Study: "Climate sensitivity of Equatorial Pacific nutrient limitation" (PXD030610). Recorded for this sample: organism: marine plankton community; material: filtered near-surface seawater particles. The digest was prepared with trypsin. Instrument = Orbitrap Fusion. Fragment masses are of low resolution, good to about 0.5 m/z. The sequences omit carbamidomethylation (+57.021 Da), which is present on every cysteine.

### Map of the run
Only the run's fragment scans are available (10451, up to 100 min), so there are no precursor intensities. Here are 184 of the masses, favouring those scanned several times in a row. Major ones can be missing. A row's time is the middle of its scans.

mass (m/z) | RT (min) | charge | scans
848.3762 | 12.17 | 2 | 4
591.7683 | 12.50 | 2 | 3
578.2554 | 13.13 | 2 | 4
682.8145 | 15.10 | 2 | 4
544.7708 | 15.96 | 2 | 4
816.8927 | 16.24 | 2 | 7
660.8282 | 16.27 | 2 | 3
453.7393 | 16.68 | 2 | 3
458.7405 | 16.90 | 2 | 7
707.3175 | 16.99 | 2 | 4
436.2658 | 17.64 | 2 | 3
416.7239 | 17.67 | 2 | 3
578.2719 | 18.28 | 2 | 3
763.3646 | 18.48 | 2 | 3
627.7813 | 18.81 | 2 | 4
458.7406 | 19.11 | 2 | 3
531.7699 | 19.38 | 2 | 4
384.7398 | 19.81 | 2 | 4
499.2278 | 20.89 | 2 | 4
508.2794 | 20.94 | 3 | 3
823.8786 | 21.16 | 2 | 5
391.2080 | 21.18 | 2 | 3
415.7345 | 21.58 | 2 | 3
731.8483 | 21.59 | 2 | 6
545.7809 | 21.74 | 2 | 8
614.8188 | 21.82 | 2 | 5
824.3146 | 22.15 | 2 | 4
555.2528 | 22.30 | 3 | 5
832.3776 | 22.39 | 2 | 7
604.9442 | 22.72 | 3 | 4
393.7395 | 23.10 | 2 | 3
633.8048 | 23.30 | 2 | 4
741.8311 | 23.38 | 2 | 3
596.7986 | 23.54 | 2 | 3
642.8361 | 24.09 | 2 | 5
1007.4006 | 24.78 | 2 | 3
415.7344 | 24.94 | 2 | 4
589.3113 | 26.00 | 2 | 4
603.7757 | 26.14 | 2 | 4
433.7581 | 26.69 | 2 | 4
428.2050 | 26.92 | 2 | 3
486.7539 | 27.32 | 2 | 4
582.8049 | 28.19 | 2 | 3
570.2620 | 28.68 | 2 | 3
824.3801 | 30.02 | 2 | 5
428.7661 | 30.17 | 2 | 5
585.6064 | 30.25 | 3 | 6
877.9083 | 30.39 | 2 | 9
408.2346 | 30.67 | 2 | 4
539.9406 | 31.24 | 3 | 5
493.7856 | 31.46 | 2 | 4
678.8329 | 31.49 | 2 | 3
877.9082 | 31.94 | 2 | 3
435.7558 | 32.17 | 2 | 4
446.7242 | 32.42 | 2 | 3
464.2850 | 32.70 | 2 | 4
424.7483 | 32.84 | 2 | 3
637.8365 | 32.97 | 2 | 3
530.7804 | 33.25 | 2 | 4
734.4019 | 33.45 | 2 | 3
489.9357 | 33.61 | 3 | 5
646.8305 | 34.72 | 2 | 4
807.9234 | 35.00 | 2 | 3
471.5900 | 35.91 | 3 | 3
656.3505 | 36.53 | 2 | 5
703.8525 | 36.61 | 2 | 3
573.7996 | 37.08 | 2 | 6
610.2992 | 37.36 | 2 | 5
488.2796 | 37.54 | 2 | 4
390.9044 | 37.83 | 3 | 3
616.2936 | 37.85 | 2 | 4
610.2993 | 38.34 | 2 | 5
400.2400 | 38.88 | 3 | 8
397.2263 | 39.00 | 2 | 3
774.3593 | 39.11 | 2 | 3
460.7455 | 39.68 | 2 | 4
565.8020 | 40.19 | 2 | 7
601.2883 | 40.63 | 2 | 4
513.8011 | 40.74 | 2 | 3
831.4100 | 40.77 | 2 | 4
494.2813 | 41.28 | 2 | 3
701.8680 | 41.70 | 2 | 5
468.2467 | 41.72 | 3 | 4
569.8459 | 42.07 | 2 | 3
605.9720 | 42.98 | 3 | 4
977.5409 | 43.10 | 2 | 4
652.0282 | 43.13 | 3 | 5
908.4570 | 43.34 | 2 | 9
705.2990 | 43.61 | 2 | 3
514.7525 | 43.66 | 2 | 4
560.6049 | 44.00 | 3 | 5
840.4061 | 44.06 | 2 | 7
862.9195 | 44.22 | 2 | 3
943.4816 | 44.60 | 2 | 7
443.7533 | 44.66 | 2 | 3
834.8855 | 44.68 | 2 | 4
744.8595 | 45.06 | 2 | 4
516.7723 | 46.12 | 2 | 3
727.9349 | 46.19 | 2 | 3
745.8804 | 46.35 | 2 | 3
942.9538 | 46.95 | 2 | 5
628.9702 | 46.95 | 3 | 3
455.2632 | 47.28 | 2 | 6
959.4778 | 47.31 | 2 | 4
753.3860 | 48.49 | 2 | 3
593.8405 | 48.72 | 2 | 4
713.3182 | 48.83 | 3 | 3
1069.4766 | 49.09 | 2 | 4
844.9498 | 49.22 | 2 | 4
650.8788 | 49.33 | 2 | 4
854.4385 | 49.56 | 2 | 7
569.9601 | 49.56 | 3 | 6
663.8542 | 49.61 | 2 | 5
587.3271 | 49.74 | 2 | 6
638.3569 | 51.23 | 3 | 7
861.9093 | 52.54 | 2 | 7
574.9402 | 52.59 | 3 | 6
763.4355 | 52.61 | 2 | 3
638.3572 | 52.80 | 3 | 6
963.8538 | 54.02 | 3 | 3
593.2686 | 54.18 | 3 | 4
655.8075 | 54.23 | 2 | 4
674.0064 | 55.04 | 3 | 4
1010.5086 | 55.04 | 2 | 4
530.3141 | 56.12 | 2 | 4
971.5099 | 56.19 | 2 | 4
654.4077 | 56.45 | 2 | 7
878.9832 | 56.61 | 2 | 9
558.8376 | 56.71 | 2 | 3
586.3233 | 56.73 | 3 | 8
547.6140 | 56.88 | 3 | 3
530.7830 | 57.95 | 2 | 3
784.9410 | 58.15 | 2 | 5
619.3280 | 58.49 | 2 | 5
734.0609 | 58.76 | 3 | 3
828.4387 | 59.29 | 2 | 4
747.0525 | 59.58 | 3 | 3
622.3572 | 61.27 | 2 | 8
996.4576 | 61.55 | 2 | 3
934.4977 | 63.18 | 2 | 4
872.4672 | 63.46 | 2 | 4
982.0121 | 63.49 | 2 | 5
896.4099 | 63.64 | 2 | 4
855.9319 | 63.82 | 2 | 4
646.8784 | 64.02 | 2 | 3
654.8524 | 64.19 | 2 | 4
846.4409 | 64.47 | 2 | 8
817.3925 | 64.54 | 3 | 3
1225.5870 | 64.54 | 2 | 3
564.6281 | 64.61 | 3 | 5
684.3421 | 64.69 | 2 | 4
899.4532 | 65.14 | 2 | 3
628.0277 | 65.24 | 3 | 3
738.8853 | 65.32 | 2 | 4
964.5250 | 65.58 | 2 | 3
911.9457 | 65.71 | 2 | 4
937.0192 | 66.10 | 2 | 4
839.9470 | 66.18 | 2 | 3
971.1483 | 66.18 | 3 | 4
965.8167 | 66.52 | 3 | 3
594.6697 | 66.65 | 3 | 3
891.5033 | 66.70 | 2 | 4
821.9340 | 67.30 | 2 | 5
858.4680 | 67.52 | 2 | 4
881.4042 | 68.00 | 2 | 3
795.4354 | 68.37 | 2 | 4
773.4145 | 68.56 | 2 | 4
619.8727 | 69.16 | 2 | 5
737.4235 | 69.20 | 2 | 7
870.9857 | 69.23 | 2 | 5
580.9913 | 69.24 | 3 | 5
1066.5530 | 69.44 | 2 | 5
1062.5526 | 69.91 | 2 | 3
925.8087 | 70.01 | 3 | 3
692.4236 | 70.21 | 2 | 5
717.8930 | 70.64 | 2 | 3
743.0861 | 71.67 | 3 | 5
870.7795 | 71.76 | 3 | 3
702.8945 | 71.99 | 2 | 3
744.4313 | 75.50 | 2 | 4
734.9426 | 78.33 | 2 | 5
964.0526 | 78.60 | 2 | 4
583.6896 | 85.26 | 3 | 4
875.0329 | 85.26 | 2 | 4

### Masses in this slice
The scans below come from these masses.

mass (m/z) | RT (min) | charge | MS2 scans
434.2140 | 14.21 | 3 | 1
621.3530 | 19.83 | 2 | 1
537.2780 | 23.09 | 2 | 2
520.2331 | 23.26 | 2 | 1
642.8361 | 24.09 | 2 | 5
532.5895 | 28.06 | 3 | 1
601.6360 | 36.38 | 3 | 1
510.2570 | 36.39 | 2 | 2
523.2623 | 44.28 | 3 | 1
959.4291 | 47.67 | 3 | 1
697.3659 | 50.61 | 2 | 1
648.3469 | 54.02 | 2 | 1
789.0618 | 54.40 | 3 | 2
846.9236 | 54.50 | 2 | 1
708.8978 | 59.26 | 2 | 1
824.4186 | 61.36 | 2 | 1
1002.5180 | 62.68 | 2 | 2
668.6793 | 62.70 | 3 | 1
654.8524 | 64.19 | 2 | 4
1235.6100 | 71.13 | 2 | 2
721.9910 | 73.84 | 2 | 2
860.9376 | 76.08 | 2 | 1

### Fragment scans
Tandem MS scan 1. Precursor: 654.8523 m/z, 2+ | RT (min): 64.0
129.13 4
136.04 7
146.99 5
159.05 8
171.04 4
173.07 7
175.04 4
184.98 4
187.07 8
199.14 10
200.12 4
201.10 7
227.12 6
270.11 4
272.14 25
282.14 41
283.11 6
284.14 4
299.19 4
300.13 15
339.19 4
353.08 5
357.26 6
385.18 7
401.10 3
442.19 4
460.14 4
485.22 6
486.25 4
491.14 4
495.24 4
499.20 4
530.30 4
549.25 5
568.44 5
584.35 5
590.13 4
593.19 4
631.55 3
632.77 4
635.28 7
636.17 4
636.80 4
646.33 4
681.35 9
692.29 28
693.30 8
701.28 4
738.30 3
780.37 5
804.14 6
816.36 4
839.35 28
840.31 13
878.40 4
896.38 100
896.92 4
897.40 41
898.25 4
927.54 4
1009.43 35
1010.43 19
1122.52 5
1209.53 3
Interpreted peaks: 175.04 -> y1 +R, 401.10 -> y3 +EP, 635.28 -> y5 +SF, 692.29 -> y6 +G, 839.35 -> y7 +F, 896.38 -> y8 +G, 1009.43 -> y9 +L, 1122.52 -> y10 +L, 1209.53 -> y11 +S, 187.07 -> b2 +VS, 300.13 -> b3 +L, 530.30 -> y4-H2O, 878.40 -> y8-H2O, 282.14 -> b3-H2O, 159.05 -> a2, 385.18 -> a4, 442.19 -> a5, 272.14 -> y2 or a3, 693.30 -> y6+i, 840.31 -> y7+i, 1010.43 -> y9+i
Call: VSLLGFGSFEPR (weak, 50%); VSILGFGSFEPR (weak, 50%)
Leucine and isoleucine cannot be told apart here.

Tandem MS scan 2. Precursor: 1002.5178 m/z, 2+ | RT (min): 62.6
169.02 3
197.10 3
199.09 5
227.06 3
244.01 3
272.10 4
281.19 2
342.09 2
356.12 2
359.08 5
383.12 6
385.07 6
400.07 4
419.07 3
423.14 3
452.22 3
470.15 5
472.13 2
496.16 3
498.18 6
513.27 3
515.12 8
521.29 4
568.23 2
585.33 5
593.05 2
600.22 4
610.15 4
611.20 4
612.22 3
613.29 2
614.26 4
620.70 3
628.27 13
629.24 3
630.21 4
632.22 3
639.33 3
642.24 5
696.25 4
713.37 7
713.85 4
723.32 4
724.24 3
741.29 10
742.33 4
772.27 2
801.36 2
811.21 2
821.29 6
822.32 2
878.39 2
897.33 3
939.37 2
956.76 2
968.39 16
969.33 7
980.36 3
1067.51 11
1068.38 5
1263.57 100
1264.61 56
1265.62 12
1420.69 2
Interpreted peaks: 521.29 -> y5, 968.39 -> y9, 1067.51 -> y10 +V, 1263.57 -> y12 +PV, 632.22 -> y12²⁺, 227.06 -> b2 +LI, 342.09 -> b3 +D, 470.15 -> b4 +Q, 585.33 -> b5 +D, 642.24 -> b6 +G, 741.29 -> b7 +V, 244.01 -> y2-H2O, 452.22 -> b4-H2O, 568.23 -> b5-NH3, 723.32 -> b7-H2O, 199.09 -> a2, 614.26 -> a6, 713.37 -> a7, 742.33 -> b7+i, 969.33 -> y9+i, 1068.38 -> y10+i, 1264.61 -> y12+i
Call: LIDQDGVPVVFGGWTSASR (very strong, 99%)

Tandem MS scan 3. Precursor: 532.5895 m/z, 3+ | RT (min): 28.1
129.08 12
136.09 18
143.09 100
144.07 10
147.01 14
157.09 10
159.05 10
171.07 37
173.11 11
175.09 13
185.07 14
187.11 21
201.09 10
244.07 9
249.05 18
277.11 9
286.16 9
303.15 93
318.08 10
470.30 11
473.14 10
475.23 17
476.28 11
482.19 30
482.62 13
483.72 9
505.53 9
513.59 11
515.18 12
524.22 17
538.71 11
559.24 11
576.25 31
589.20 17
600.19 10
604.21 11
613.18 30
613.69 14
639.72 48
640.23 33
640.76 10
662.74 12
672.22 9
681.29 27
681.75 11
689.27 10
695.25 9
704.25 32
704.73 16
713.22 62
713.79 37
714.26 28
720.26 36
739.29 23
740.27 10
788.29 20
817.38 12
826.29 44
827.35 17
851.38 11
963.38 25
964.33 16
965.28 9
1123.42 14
Interpreted peaks: 175.09 -> y1 +R, 303.15 -> y2 +Q, 475.23 -> y4 +GD, 576.25 -> y5 +T, 739.29 -> y6 +Y, 826.29 -> y7 +S, 963.38 -> y8 +H, 482.19 -> y8²⁺, 538.71 -> y9²⁺ +I, 589.20 -> y10²⁺ +T, 639.72 -> y11²⁺ +T, 713.22 -> y12²⁺ +M(+15.99), 171.07 -> b2 +GL, 318.08 -> b3 +M(+15.99), 157.09 -> y1-H2O, 286.16 -> y2-NH3, 559.24 -> y5-NH3, 704.25 -> y12-H2O²⁺, 143.09 -> a2, 136.09 -> immonium Y, 740.27 -> y6+i, 827.35 -> y7+i, 964.33 -> y8+i
Call: GLM(+15.99)TTIHSYTGDQR (very strong, 99%)

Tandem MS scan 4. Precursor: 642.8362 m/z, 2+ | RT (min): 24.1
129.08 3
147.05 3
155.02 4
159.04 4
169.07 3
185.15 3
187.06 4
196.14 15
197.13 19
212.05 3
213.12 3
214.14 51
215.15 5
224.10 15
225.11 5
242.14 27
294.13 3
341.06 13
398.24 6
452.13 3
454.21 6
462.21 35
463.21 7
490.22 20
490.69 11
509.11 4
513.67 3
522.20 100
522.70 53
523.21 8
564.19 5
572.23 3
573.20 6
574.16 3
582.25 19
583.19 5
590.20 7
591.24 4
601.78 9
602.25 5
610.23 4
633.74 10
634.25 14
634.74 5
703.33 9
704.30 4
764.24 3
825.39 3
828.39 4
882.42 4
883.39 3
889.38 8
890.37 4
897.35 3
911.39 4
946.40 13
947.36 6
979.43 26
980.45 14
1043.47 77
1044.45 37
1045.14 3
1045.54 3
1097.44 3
Interpreted peaks: 147.05 -> y1 +K, 294.13 -> y2 +M(+15.99), 462.21 -> y4 +PA, 590.20 -> y5 +Q, 703.33 -> y6 +I, 889.38 -> y8 +GE, 946.40 -> y9 +G, 1043.47 -> y10 +P, 522.20 -> y10²⁺, 242.14 -> b2 +QL, 582.25 -> b6, 129.08 -> y1-H2O, 572.23 -> y5-H2O, 573.20 -> y5-NH3, 224.10 -> b2-H2O, 564.19 -> b6-H2O, 214.14 -> a2, 633.74 -> prec-H2O²⁺, 463.21 -> y4+i, 583.19 -> b6+i, 591.24 -> y5+i, 704.30 -> y6+i, 890.37 -> y8+i, 947.36 -> y9+i, 1044.45 -> y10+i
Call: QLPGGEIQPAM(+15.99)K (very strong, 99%)

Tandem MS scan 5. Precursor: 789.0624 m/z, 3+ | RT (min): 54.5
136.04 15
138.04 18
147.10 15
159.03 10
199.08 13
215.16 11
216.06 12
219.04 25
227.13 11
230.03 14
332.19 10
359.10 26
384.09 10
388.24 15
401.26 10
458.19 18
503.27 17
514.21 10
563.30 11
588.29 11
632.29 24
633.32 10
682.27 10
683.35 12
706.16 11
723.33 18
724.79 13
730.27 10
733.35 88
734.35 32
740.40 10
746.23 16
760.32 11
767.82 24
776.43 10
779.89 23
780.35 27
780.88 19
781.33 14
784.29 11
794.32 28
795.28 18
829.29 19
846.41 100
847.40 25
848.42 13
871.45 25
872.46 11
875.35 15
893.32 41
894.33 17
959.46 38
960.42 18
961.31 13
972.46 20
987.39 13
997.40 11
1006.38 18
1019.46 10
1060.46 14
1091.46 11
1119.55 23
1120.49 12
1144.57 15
Interpreted peaks: 147.10 -> y1 +K, 159.03 -> y3²⁺ +GL, 388.24 -> y4 +A, 503.27 -> y5 +D, 632.29 -> y6 +E, 733.35 -> y7 +T, 846.41 -> y8 +I, 959.46 -> y9 +L, 1144.57 -> y11 +GQ, 219.04 -> b2 +AM(+15.99), 332.19 -> b3 +L, 723.33 -> b6 +EDM(+15.99), 794.32 -> b7 +A, 893.32 -> b8 +V, 1006.38 -> b9 +L, 760.32 -> b14²⁺, 875.35 -> b8-H2O, 633.32 -> y6+i, 734.35 -> y7+i, 795.28 -> b7+i, 847.40 -> y8+i, 894.33 -> b8+i, 960.42 -> y9+i
Call: AM(+15.99)LEDM(+15.99)AVLTNGQLITEDAGLK (very strong, 99%)

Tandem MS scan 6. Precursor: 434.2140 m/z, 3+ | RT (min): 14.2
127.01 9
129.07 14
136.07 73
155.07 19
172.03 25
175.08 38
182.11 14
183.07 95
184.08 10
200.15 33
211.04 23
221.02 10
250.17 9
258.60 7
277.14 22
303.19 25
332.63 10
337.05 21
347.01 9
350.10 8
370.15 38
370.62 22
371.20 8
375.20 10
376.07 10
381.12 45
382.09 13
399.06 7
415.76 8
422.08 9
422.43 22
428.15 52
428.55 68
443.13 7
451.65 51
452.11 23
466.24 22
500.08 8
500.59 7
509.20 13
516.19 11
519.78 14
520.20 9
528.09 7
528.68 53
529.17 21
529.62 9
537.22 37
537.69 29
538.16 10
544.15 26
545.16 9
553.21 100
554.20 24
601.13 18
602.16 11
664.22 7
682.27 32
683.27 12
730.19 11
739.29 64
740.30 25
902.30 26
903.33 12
Interpreted peaks: 175.08 -> y1 +R, 303.19 -> y2 +K, 466.24 -> y3 +Y, 553.21 -> y4 +S, 277.14 -> y4²⁺, 682.27 -> y5 +E, 739.29 -> y6 +G, 370.15 -> y6²⁺, 902.30 -> y7 +Y, 451.65 -> y7²⁺, 509.20 -> y8²⁺ +N, 537.22 -> y9²⁺ +G, 399.06 -> b4, 664.22 -> y5-H2O, 528.09 -> y9-H2O²⁺, 211.04 -> b2-NH3, 381.12 -> b4-H2O, 544.15 -> b5-H2O, 200.15 -> a2, 428.15 -> prec-H2O³⁺, 136.07 -> immonium Y, 545.16 -> b5-H2O+i, 554.20 -> y4+i, 683.27 -> y5+i, 740.30 -> y6+i, 903.33 -> y7+i
Call: QVGNYGESYKR (very strong, 99%)

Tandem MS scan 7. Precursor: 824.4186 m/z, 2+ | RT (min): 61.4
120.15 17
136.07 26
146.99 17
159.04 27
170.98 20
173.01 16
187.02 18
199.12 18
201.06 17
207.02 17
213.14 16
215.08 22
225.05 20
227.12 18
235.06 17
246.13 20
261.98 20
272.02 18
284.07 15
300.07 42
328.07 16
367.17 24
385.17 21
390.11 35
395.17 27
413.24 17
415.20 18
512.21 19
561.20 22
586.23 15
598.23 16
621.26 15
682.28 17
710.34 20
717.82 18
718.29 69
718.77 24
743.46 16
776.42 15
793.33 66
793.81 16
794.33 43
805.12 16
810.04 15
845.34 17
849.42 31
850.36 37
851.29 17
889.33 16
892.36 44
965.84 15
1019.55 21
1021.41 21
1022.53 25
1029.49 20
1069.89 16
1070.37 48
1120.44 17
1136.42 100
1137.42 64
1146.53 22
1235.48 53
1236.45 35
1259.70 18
Interpreted peaks: 246.13 -> y2 +AR, 621.26 -> y5 +EFV, 793.33 -> y7 +GD, 892.36 -> y8 +V, 1021.41 -> y9 +E, 1136.42 -> y10 +D, 1235.48 -> y11 +V, 300.07 -> b3 +ELG, 413.24 -> b4 +L, 512.21 -> b5 +V, 718.29 -> y6-H2O, 225.05 -> b2-H2O, 395.17 -> b4-H2O, 215.08 -> a2, 272.02 -> a3, 385.17 -> a4, 120.15 -> immonium F, 1137.42 -> y10+i, 1236.45 -> y11+i
Call: ELGLVDEVGDEFVAR (very strong, 99%)

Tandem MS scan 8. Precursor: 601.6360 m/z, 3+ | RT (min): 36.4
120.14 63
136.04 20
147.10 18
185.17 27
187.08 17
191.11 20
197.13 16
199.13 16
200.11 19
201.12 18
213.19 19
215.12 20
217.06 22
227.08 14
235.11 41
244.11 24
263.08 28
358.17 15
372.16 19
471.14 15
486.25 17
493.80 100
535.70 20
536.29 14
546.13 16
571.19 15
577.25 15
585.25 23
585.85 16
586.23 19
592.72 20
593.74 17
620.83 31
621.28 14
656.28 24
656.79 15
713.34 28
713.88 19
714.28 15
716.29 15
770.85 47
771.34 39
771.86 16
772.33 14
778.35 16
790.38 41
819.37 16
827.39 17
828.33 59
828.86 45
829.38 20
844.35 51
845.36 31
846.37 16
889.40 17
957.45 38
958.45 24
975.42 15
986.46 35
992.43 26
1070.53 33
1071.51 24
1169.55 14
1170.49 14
Interpreted peaks: 147.10 -> y1 +K, 244.11 -> y2 +P, 358.17 -> y3 +N, 486.25 -> y4 +K, 844.35 -> y7 +NED, 957.45 -> y8 +I, 1070.53 -> y9 +L, 535.70 -> y9²⁺, 1169.55 -> y10 +V, 585.25 -> y10²⁺, 620.83 -> y11²⁺ +A, 656.28 -> y12²⁺ +A, 713.88 -> y13²⁺ +N, 770.85 -> y14²⁺ +D, 828.33 -> y15²⁺ +D, 263.08 -> b2 +FD, 227.08 -> y2-NH3, 827.39 -> y7-NH3, 546.13 -> b5-NH3, 716.29 -> b7-NH3, 592.72 -> b11-H2O²⁺, 235.11 -> a2, 120.14 -> immonium F, 845.36 -> y7+i, 958.45 -> y8+i, 1071.51 -> y9+i
Call: FDDNAAVLINEDKNPK (very strong, 99%)

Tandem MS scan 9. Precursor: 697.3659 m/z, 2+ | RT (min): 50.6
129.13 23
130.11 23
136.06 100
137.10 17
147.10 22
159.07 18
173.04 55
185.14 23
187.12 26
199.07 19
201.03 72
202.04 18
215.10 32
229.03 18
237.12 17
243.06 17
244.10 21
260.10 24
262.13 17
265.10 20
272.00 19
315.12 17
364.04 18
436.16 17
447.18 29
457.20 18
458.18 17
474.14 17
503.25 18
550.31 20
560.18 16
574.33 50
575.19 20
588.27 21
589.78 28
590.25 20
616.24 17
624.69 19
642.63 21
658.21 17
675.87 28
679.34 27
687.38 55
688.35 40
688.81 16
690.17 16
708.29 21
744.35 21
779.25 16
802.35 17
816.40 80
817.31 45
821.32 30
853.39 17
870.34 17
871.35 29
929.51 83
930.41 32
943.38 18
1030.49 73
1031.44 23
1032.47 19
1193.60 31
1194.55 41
Interpreted peaks: no ion series assigned
Call: unassigned

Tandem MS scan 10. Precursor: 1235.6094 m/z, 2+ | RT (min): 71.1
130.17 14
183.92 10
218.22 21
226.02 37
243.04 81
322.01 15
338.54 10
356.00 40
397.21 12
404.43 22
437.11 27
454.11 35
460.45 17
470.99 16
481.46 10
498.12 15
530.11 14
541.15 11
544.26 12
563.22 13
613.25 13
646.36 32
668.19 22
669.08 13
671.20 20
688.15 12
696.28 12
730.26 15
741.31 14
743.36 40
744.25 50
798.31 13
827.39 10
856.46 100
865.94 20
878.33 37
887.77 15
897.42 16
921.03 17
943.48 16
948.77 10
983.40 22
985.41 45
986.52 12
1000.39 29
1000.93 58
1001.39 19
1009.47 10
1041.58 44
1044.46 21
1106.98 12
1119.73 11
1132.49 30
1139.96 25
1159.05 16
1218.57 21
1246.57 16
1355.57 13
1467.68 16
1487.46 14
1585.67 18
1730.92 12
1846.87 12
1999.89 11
Interpreted peaks: 218.22 -> y2 +AK, 460.45 -> y4 +EL, 646.36 -> y6 +AD, 743.36 -> y7 +P, 856.46 -> y8 +L, 985.41 -> y9 +E, 1132.49 -> y10 +F, 730.26 -> y13²⁺ +VDL, 1730.92 -> y16 +GVD, 865.94 -> y16²⁺, 1999.89 -> y19 +PGD, 1000.93 -> y19²⁺, 243.04 -> b2 +NQ, 356.00 -> b3 +I, 470.99 -> b4 +D, 130.17 -> y1-NH3, 226.02 -> b2-NH3, 454.11 -> b4-NH3, 878.33 -> b9-H2O, 1467.68 -> b14-H2O, 983.40 -> a10, 986.52 -> y9+i
Call: NQIDPGDGVDVDLFELPADELAK (very strong, 99%)

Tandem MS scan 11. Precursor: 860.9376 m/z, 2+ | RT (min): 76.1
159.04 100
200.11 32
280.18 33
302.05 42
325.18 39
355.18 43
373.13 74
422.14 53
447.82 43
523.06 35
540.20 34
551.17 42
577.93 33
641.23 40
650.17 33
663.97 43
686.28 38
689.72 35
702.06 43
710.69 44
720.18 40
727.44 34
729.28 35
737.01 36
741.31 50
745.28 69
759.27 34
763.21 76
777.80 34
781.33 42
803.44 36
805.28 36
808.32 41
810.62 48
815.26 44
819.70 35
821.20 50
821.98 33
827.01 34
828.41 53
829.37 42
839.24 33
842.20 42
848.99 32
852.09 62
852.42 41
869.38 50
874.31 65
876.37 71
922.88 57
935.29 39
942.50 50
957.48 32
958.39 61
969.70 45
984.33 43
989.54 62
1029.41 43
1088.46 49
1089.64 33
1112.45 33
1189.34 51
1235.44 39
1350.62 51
Interpreted peaks: 422.14 -> y3 +FQK, 551.17 -> y4 +E, 763.21 -> y6 +PD, 876.37 -> y7 +L, 989.54 -> y8 +L, 1088.46 -> y9 +V, 1235.44 -> y10 +M(+15.99), 373.13 -> b3 +ADW, 958.39 -> b8, 852.09 -> prec-H2O²⁺, 159.04 -> immonium W, 1089.64 -> y9+i
Call: ADWIM(+15.99)VLLPDEFQK (very strong, 99%)

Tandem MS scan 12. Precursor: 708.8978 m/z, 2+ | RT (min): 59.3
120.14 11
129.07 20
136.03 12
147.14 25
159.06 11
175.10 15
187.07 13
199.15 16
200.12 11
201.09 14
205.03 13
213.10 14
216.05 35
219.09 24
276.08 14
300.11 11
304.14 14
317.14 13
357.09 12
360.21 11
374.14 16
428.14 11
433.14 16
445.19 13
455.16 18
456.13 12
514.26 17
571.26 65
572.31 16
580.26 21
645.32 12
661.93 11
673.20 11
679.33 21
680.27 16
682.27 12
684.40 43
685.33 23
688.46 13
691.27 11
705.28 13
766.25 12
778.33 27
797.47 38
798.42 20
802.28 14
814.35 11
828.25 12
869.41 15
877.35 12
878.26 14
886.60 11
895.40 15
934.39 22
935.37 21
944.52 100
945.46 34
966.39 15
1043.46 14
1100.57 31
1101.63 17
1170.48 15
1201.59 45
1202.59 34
Interpreted peaks: 175.10 -> y1 +R, 304.14 -> y2 +E, 514.26 -> y4 +PL, 571.26 -> y5 +G, 684.40 -> y6 +I, 797.47 -> y7 +L, 944.52 -> y8 +F, 1043.46 -> y9 +V, 1100.57 -> y10 +G, 1201.59 -> y11 +T, 216.05 -> b2 +SQ, 317.14 -> b3 +T, 374.14 -> b4 +G, 300.11 -> b3-NH3, 357.09 -> b4-NH3, 455.16 -> b5-H2O, 445.19 -> a5, 120.14 -> immonium F, 572.31 -> y5+i, 685.33 -> y6+i, 798.42 -> y7+i, 945.46 -> y8+i, 1101.63 -> y10+i, 1202.59 -> y11+i
Call: SQTGVFLIGPLER (very strong, 99%)

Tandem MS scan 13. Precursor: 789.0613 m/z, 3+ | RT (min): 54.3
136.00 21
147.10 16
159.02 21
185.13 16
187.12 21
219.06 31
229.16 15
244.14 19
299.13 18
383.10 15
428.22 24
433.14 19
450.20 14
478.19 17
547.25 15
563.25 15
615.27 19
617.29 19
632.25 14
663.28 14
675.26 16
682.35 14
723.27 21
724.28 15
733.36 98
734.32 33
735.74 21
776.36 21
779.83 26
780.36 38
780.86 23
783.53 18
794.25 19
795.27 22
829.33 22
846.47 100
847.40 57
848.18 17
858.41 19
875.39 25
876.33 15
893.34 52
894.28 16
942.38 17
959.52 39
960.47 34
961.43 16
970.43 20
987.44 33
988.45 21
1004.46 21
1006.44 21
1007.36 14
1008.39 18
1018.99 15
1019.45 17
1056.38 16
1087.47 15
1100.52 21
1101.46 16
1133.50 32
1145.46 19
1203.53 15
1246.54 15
The same precursor as scan 5 and at about the same time. Shared peaks include that scan's b7, b8, b9, y1, y6, y7, y8 and y9.
Interpreted peaks: 147.10 -> y1 +K, 632.25 -> y6, 733.36 -> y7 +T, 846.47 -> y8 +I, 959.52 -> y9 +L, 1087.47 -> y10 +Q, 219.06 -> b2 +AM(+15.99), 723.27 -> b6, 794.25 -> b7 +A, 893.34 -> b8 +V, 1006.44 -> b9 +L, 615.27 -> y6-NH3, 776.36 -> b7-H2O, 875.39 -> b8-H2O, 1203.53 -> b11-H2O, 858.41 -> b16-H2O²⁺, 734.32 -> y7+i, 847.40 -> y8+i, 876.33 -> b8-H2O+i, 894.28 -> b8+i, 1007.36 -> b9+i
Call: AM(+15.99)LEDM(+15.99)AVLTNGQLITEDAGLK (very strong, 99%)

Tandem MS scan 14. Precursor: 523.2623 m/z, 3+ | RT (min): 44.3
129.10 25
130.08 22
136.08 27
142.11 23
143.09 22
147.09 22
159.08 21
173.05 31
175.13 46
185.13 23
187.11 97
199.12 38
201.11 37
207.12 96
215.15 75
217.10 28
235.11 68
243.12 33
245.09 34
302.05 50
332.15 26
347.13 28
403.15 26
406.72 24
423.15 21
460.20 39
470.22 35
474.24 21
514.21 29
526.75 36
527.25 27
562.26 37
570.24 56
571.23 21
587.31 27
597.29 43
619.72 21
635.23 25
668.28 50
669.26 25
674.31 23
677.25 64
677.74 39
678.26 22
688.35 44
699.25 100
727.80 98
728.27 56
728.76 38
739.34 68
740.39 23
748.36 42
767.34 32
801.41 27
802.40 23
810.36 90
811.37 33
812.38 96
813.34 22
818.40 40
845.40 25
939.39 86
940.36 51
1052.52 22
Interpreted peaks: 175.13 -> y1 +R, 347.13 -> y3 +GD, 460.20 -> y4 +L, 597.29 -> y5 +H, 668.28 -> y6 +A, 739.34 -> y7 +A, 810.36 -> y8 +A, 939.39 -> y9 +E, 470.22 -> y9²⁺, 1052.52 -> y10 +L, 526.75 -> y10²⁺, 562.26 -> y11²⁺ +A, 619.72 -> y12²⁺ +D, 677.25 -> y13²⁺ +D, 727.80 -> y14²⁺ +T, 215.15 -> b2 +IT, 187.11 -> a2, 302.05 -> a3, 669.26 -> y6+i, 740.39 -> y7+i, 811.37 -> y8+i, 940.36 -> y9+i
Call: ITDDALEAAAHLGDR (very strong, 99%)

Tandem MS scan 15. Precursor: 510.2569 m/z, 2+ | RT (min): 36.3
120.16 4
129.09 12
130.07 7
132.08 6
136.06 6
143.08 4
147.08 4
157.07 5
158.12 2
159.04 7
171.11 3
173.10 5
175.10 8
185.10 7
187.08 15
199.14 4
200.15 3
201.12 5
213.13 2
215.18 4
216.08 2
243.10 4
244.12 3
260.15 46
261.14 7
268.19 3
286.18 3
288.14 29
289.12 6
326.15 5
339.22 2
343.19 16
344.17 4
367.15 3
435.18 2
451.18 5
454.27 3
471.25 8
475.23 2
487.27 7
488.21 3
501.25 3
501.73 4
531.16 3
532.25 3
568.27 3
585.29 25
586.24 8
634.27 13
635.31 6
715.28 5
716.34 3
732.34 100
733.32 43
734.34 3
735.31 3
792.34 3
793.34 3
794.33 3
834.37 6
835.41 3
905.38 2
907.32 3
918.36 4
Interpreted peaks: no ion series assigned
Call: unknown

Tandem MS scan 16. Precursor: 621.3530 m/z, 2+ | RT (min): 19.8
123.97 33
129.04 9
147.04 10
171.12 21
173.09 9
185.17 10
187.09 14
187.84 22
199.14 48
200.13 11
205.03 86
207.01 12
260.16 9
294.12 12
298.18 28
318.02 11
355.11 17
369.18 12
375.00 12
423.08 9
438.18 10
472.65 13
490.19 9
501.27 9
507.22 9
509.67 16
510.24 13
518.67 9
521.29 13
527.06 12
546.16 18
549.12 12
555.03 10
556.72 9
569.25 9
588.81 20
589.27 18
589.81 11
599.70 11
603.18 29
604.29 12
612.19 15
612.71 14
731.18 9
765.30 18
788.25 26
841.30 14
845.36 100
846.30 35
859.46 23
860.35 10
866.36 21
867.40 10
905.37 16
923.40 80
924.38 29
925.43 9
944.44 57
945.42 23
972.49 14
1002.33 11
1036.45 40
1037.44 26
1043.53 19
Interpreted peaks: 546.16 -> y6, 603.18 -> y7 +G, 731.18 -> y9 +GA, 788.25 -> y10 +G, 845.36 -> y11 +G, 944.44 -> y12 +V, 472.65 -> y12²⁺, 1043.53 -> y13 +V, 199.14 -> b2 +VV, 298.18 -> b3 +V, 171.12 -> a2, 369.18 -> a4, 612.19 -> prec-H2O²⁺, 604.29 -> y7+i, 846.30 -> y11+i, 945.42 -> y12+i
Call: VVVVGGGAGGATAAR (very strong, 99%)

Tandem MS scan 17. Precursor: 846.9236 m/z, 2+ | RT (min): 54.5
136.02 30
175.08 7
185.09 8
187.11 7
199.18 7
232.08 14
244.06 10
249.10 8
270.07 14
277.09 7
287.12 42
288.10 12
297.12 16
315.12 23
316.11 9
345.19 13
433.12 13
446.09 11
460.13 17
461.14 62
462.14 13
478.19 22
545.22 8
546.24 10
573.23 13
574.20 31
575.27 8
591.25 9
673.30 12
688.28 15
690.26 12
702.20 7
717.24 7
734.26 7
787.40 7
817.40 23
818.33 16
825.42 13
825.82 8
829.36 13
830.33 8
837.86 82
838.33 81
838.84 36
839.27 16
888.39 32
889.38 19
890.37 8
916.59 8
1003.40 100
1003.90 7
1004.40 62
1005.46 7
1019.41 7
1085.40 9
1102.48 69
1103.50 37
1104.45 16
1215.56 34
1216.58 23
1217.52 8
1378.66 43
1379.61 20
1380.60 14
Interpreted peaks: 175.08 -> y1 +R, 232.08 -> y2 +G, 345.19 -> y3 +L, 446.09 -> y4 +T, 688.28 -> y6 +NQ, 817.40 -> y7 +E, 888.39 -> y8 +A, 1003.40 -> y9 +D, 1102.48 -> y10 +V, 1215.56 -> y11 +L, 1378.66 -> y12 +Y, 315.12 -> b2 +QW, 478.19 -> b3 +Y, 591.25 -> b4 +L, 690.26 -> b5 +V, 1085.40 -> y10-NH3, 297.12 -> b2-H2O, 460.13 -> b3-H2O, 461.14 -> b3-NH3, 573.23 -> b4-H2O, 673.30 -> b5-NH3, 787.40 -> b6-H2O, 287.12 -> a2, 574.20 -> y5 or b4-NH3, 837.86 -> prec-H2O²⁺, 136.02 -> immonium Y, 462.14 -> b3-NH3+i, 818.33 -> y7+i, 889.38 -> y8+i, 1103.50 -> y10+i, 1216.58 -> y11+i, 1379.61 -> y12+i
Call: QWYLVDAENQTLGR (very strong, 99%)

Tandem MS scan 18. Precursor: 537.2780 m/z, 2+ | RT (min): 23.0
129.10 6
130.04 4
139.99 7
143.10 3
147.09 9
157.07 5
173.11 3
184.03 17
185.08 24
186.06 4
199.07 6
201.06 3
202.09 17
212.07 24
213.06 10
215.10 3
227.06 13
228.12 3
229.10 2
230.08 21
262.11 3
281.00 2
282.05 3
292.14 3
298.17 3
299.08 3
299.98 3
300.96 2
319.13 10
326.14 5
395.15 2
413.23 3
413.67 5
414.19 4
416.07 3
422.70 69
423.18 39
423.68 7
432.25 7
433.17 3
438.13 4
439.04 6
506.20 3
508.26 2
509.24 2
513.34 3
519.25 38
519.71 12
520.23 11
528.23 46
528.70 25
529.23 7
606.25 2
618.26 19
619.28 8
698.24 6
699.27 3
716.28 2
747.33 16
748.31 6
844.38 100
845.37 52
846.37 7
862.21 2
Interpreted peaks: 147.09 -> y1 +K, 262.11 -> y2 +D, 319.13 -> y3 +G, 432.25 -> y4 +I, 519.25 -> y5 +S, 618.26 -> y6 +V, 747.33 -> y7 +E, 844.38 -> y8 +P, 422.70 -> y8²⁺, 230.08 -> b2 +QT, 129.10 -> y1-H2O, 212.07 -> b2-H2O, 438.13 -> b4-H2O, 202.09 -> a2, 299.08 -> a3, 528.23 -> prec-H2O²⁺, 433.17 -> y4+i, 619.28 -> y6+i, 748.31 -> y7+i, 845.37 -> y8+i
Call: QTPEVSIGDK (very strong, 99%)

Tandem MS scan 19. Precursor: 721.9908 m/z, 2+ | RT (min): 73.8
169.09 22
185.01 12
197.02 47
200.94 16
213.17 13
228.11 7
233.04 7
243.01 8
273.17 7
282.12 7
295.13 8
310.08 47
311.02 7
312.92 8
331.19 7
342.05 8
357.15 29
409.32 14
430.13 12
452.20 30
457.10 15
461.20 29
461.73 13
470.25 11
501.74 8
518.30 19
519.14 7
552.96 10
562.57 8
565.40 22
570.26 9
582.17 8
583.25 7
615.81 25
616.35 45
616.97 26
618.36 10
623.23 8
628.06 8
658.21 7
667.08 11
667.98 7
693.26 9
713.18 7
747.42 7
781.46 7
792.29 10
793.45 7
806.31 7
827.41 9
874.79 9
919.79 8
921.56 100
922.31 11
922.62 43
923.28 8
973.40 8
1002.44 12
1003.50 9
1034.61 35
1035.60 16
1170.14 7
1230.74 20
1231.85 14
Interpreted peaks: 357.15 -> y3 +PIK, 470.25 -> y4 +L, 921.56 -> y8, 461.20 -> y8²⁺, 1034.61 -> y9 +I, 518.30 -> y9²⁺, 1230.74 -> y11 +PV, 616.35 -> y11²⁺, 213.17 -> b2 +VL, 310.08 -> b3 +P, 409.32 -> b4 +V, 747.42 -> b7 +IPQ, 243.01 -> y2-NH3, 565.40 -> y5-H2O, 185.01 -> a2, 282.12 -> a3, 1035.60 -> y9+i, 1231.85 -> y11+i
Call: VLPVIPQLILPIK (very strong, 99%)

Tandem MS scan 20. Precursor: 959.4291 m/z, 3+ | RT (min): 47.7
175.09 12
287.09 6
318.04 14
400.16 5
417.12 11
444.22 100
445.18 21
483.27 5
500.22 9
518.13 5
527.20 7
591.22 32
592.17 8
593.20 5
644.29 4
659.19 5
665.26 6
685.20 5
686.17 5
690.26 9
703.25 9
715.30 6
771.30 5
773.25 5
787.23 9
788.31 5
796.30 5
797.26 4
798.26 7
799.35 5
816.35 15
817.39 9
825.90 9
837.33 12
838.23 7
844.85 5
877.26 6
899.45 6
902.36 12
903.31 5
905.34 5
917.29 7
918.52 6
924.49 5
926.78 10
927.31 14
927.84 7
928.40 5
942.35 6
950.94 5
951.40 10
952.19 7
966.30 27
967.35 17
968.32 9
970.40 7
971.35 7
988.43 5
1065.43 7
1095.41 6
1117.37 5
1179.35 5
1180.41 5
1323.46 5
Interpreted peaks: 175.09 -> y1 +R, 444.22 -> y4 +PGD, 591.22 -> y5 +M(+15.99), 690.26 -> y6 +V, 837.33 -> y7 +M(+15.99), 966.30 -> y8 +E, 1065.43 -> y9 +V, 318.04 -> b3 +TTD, 417.12 -> b4 +V, 518.13 -> b5 +T, 703.25 -> b7 +GQ, 816.35 -> b8 +I, 917.29 -> b9 +T, 988.43 -> b10 +A, 500.22 -> b5-H2O, 685.20 -> b7-H2O, 686.17 -> b7-NH3, 798.26 -> b8-H2O, 899.45 -> b9-H2O, 970.40 -> b10-H2O, 445.18 -> y4+i, 592.17 -> y5+i, 817.39 -> b8+i, 838.23 -> y7+i, 967.35 -> y8+i
Call: TTDVTGQITAFTSDDGSNVEM(+15.99)VM(+15.99)PGDR (very strong, 99%)

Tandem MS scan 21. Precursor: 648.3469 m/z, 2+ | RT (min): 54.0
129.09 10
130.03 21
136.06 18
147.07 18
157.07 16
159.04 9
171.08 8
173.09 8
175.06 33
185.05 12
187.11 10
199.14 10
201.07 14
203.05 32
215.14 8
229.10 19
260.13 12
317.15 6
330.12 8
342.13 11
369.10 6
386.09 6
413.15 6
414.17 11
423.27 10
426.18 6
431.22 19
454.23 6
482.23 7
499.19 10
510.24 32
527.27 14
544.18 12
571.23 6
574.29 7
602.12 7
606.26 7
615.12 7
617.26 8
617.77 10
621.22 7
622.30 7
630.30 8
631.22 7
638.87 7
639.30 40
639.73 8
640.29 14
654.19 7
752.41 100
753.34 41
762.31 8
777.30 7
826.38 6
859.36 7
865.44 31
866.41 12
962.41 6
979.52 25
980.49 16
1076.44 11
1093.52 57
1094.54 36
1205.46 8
Interpreted peaks: 147.07 -> y1 +K, 260.13 -> y2 +L, 423.27 -> y3 +Y, 510.24 -> y4 +S, 752.41 -> y6 +LE, 865.44 -> y7 +I, 979.52 -> y8 +N, 1093.52 -> y9 +N, 203.05 -> b2 +TT, 317.15 -> b3 +N, 431.22 -> b4 +N, 544.18 -> b5 +I, 129.09 -> y1-H2O, 130.03 -> y1-NH3, 621.22 -> y5-H2O, 962.41 -> y8-NH3, 1076.44 -> y9-NH3, 185.05 -> b2-H2O, 413.15 -> b4-H2O, 414.17 -> b4-NH3, 527.27 -> b5-NH3, 175.06 -> a2, 136.06 -> immonium Y, 753.34 -> y6+i, 866.41 -> y7+i, 980.49 -> y8+i, 1094.54 -> y9+i
Call: TTNNILESYLK (very strong, 99%)

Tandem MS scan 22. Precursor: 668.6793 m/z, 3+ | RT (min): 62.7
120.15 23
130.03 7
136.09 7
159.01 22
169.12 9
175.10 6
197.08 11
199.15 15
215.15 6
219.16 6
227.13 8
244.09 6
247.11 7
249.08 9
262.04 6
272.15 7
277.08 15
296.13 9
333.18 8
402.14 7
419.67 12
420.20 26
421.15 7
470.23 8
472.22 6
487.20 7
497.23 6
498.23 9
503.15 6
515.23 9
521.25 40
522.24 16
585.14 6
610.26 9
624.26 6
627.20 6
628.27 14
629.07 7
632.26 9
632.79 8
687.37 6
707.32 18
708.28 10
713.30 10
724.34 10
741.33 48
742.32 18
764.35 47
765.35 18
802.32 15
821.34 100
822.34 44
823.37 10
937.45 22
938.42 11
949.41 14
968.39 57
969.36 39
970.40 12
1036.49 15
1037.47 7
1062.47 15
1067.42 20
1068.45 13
The same neutral mass as scan 2, at another charge and at about the same time. Recurring here: that scan's b2, b4, b5, b7, y5, y9, y10 and y12²⁺.
Interpreted peaks: 175.10 -> y1 +R, 262.04 -> y2 +S, 333.18 -> y3 +A, 420.20 -> y4 +S, 521.25 -> y5 +T, 707.32 -> y6 +W, 764.35 -> y7 +G, 821.34 -> y8 +G, 968.39 -> y9 +F, 1067.42 -> y10 +V, 632.26 -> y12²⁺ +PV, 227.13 -> b2 +LI, 470.23 -> b4 +DQ, 585.14 -> b5 +D, 741.33 -> b7 +GV, 419.67 -> b8²⁺ +P, 937.45 -> b9 +V, 1036.49 -> b10 +V, 244.09 -> y2-H2O, 402.14 -> y4-H2O, 503.15 -> y5-H2O, 624.26 -> b6-H2O, 724.34 -> b7-NH3, 199.15 -> a2, 713.30 -> a7, 120.15 -> immonium F, 159.01 -> immonium W, 421.15 -> y4+i, 522.24 -> y5+i, 708.28 -> y6+i, 765.35 -> y7+i, 822.34 -> y8+i, 938.42 -> b9+i, 969.36 -> y9+i, 1037.47 -> b10+i, 1068.45 -> y10+i
Call: LIDQDGVPVVFGGWTSASR (very strong, 99%)

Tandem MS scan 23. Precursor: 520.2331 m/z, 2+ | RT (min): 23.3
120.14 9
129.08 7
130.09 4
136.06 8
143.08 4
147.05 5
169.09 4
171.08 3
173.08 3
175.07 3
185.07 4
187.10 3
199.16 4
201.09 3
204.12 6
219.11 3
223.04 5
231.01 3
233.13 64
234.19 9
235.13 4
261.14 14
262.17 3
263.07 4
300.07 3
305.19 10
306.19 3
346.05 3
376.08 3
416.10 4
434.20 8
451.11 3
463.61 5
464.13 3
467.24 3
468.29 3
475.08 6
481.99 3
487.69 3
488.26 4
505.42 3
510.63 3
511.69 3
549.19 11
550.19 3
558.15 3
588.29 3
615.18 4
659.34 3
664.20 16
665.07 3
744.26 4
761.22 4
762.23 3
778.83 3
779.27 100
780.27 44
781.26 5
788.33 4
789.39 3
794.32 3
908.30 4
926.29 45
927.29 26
Interpreted peaks: 147.05 -> y1 +K, 204.12 -> y2 +G, 305.19 -> y3 +T, 434.20 -> y4 +E, 549.19 -> y5 +D, 664.20 -> y6 +D, 779.27 -> y7 +D, 926.29 -> y8 +F, 261.14 -> b2 +LF, 376.08 -> b3 +D, 129.08 -> y1-H2O, 187.10 -> y2-NH3, 416.10 -> y4-H2O, 761.22 -> y7-H2O, 908.30 -> y8-H2O, 588.29 -> b5-H2O, 233.13 -> a2, 120.14 -> immonium F, 550.19 -> y5+i, 665.07 -> y6+i, 780.27 -> y7+i, 927.29 -> y8+i
Call: LFDDDETGK (very strong, 99%)

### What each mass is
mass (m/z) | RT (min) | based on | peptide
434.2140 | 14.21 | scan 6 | QVGNYGESYKR
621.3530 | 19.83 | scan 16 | VVVVGGGAGGATAAR
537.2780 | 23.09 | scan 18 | QTPEVSIGDK
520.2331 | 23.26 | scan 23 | LFDDDETGK
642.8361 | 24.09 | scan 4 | QLPGGEIQPAM(+15.99)K
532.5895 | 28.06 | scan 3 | GLM(+15.99)TTIHSYTGDQR
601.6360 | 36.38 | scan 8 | FDDNAAVLINEDKNPK
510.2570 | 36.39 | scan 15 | no label
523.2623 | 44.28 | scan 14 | ITDDALEAAAHLGDR
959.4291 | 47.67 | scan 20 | TTDVTGQITAFTSDDGSNVEM(+15.99)VM(+15.99)PGDR
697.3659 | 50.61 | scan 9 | no label
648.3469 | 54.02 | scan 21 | TTNNILESYLK
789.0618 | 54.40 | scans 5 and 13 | AM(+15.99)LEDM(+15.99)AVLTNGQLITEDAGLK
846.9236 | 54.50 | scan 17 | QWYLVDAENQTLGR
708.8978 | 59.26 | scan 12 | SQTGVFLIGPLER
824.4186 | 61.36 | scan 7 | ELGLVDEVGDEFVAR
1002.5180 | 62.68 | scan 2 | LIDQDGVPVVFGGWTSASR
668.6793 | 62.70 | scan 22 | LIDQDGVPVVFGGWTSASR
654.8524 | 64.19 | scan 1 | VSLLGFGSFEPR (I or L uncertain)
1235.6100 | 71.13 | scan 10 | NQIDPGDGVDVDLFELPADELAK
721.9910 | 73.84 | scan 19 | VLPVIPQLILPIK
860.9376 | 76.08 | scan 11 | ADWIM(+15.99)VLLPDEFQK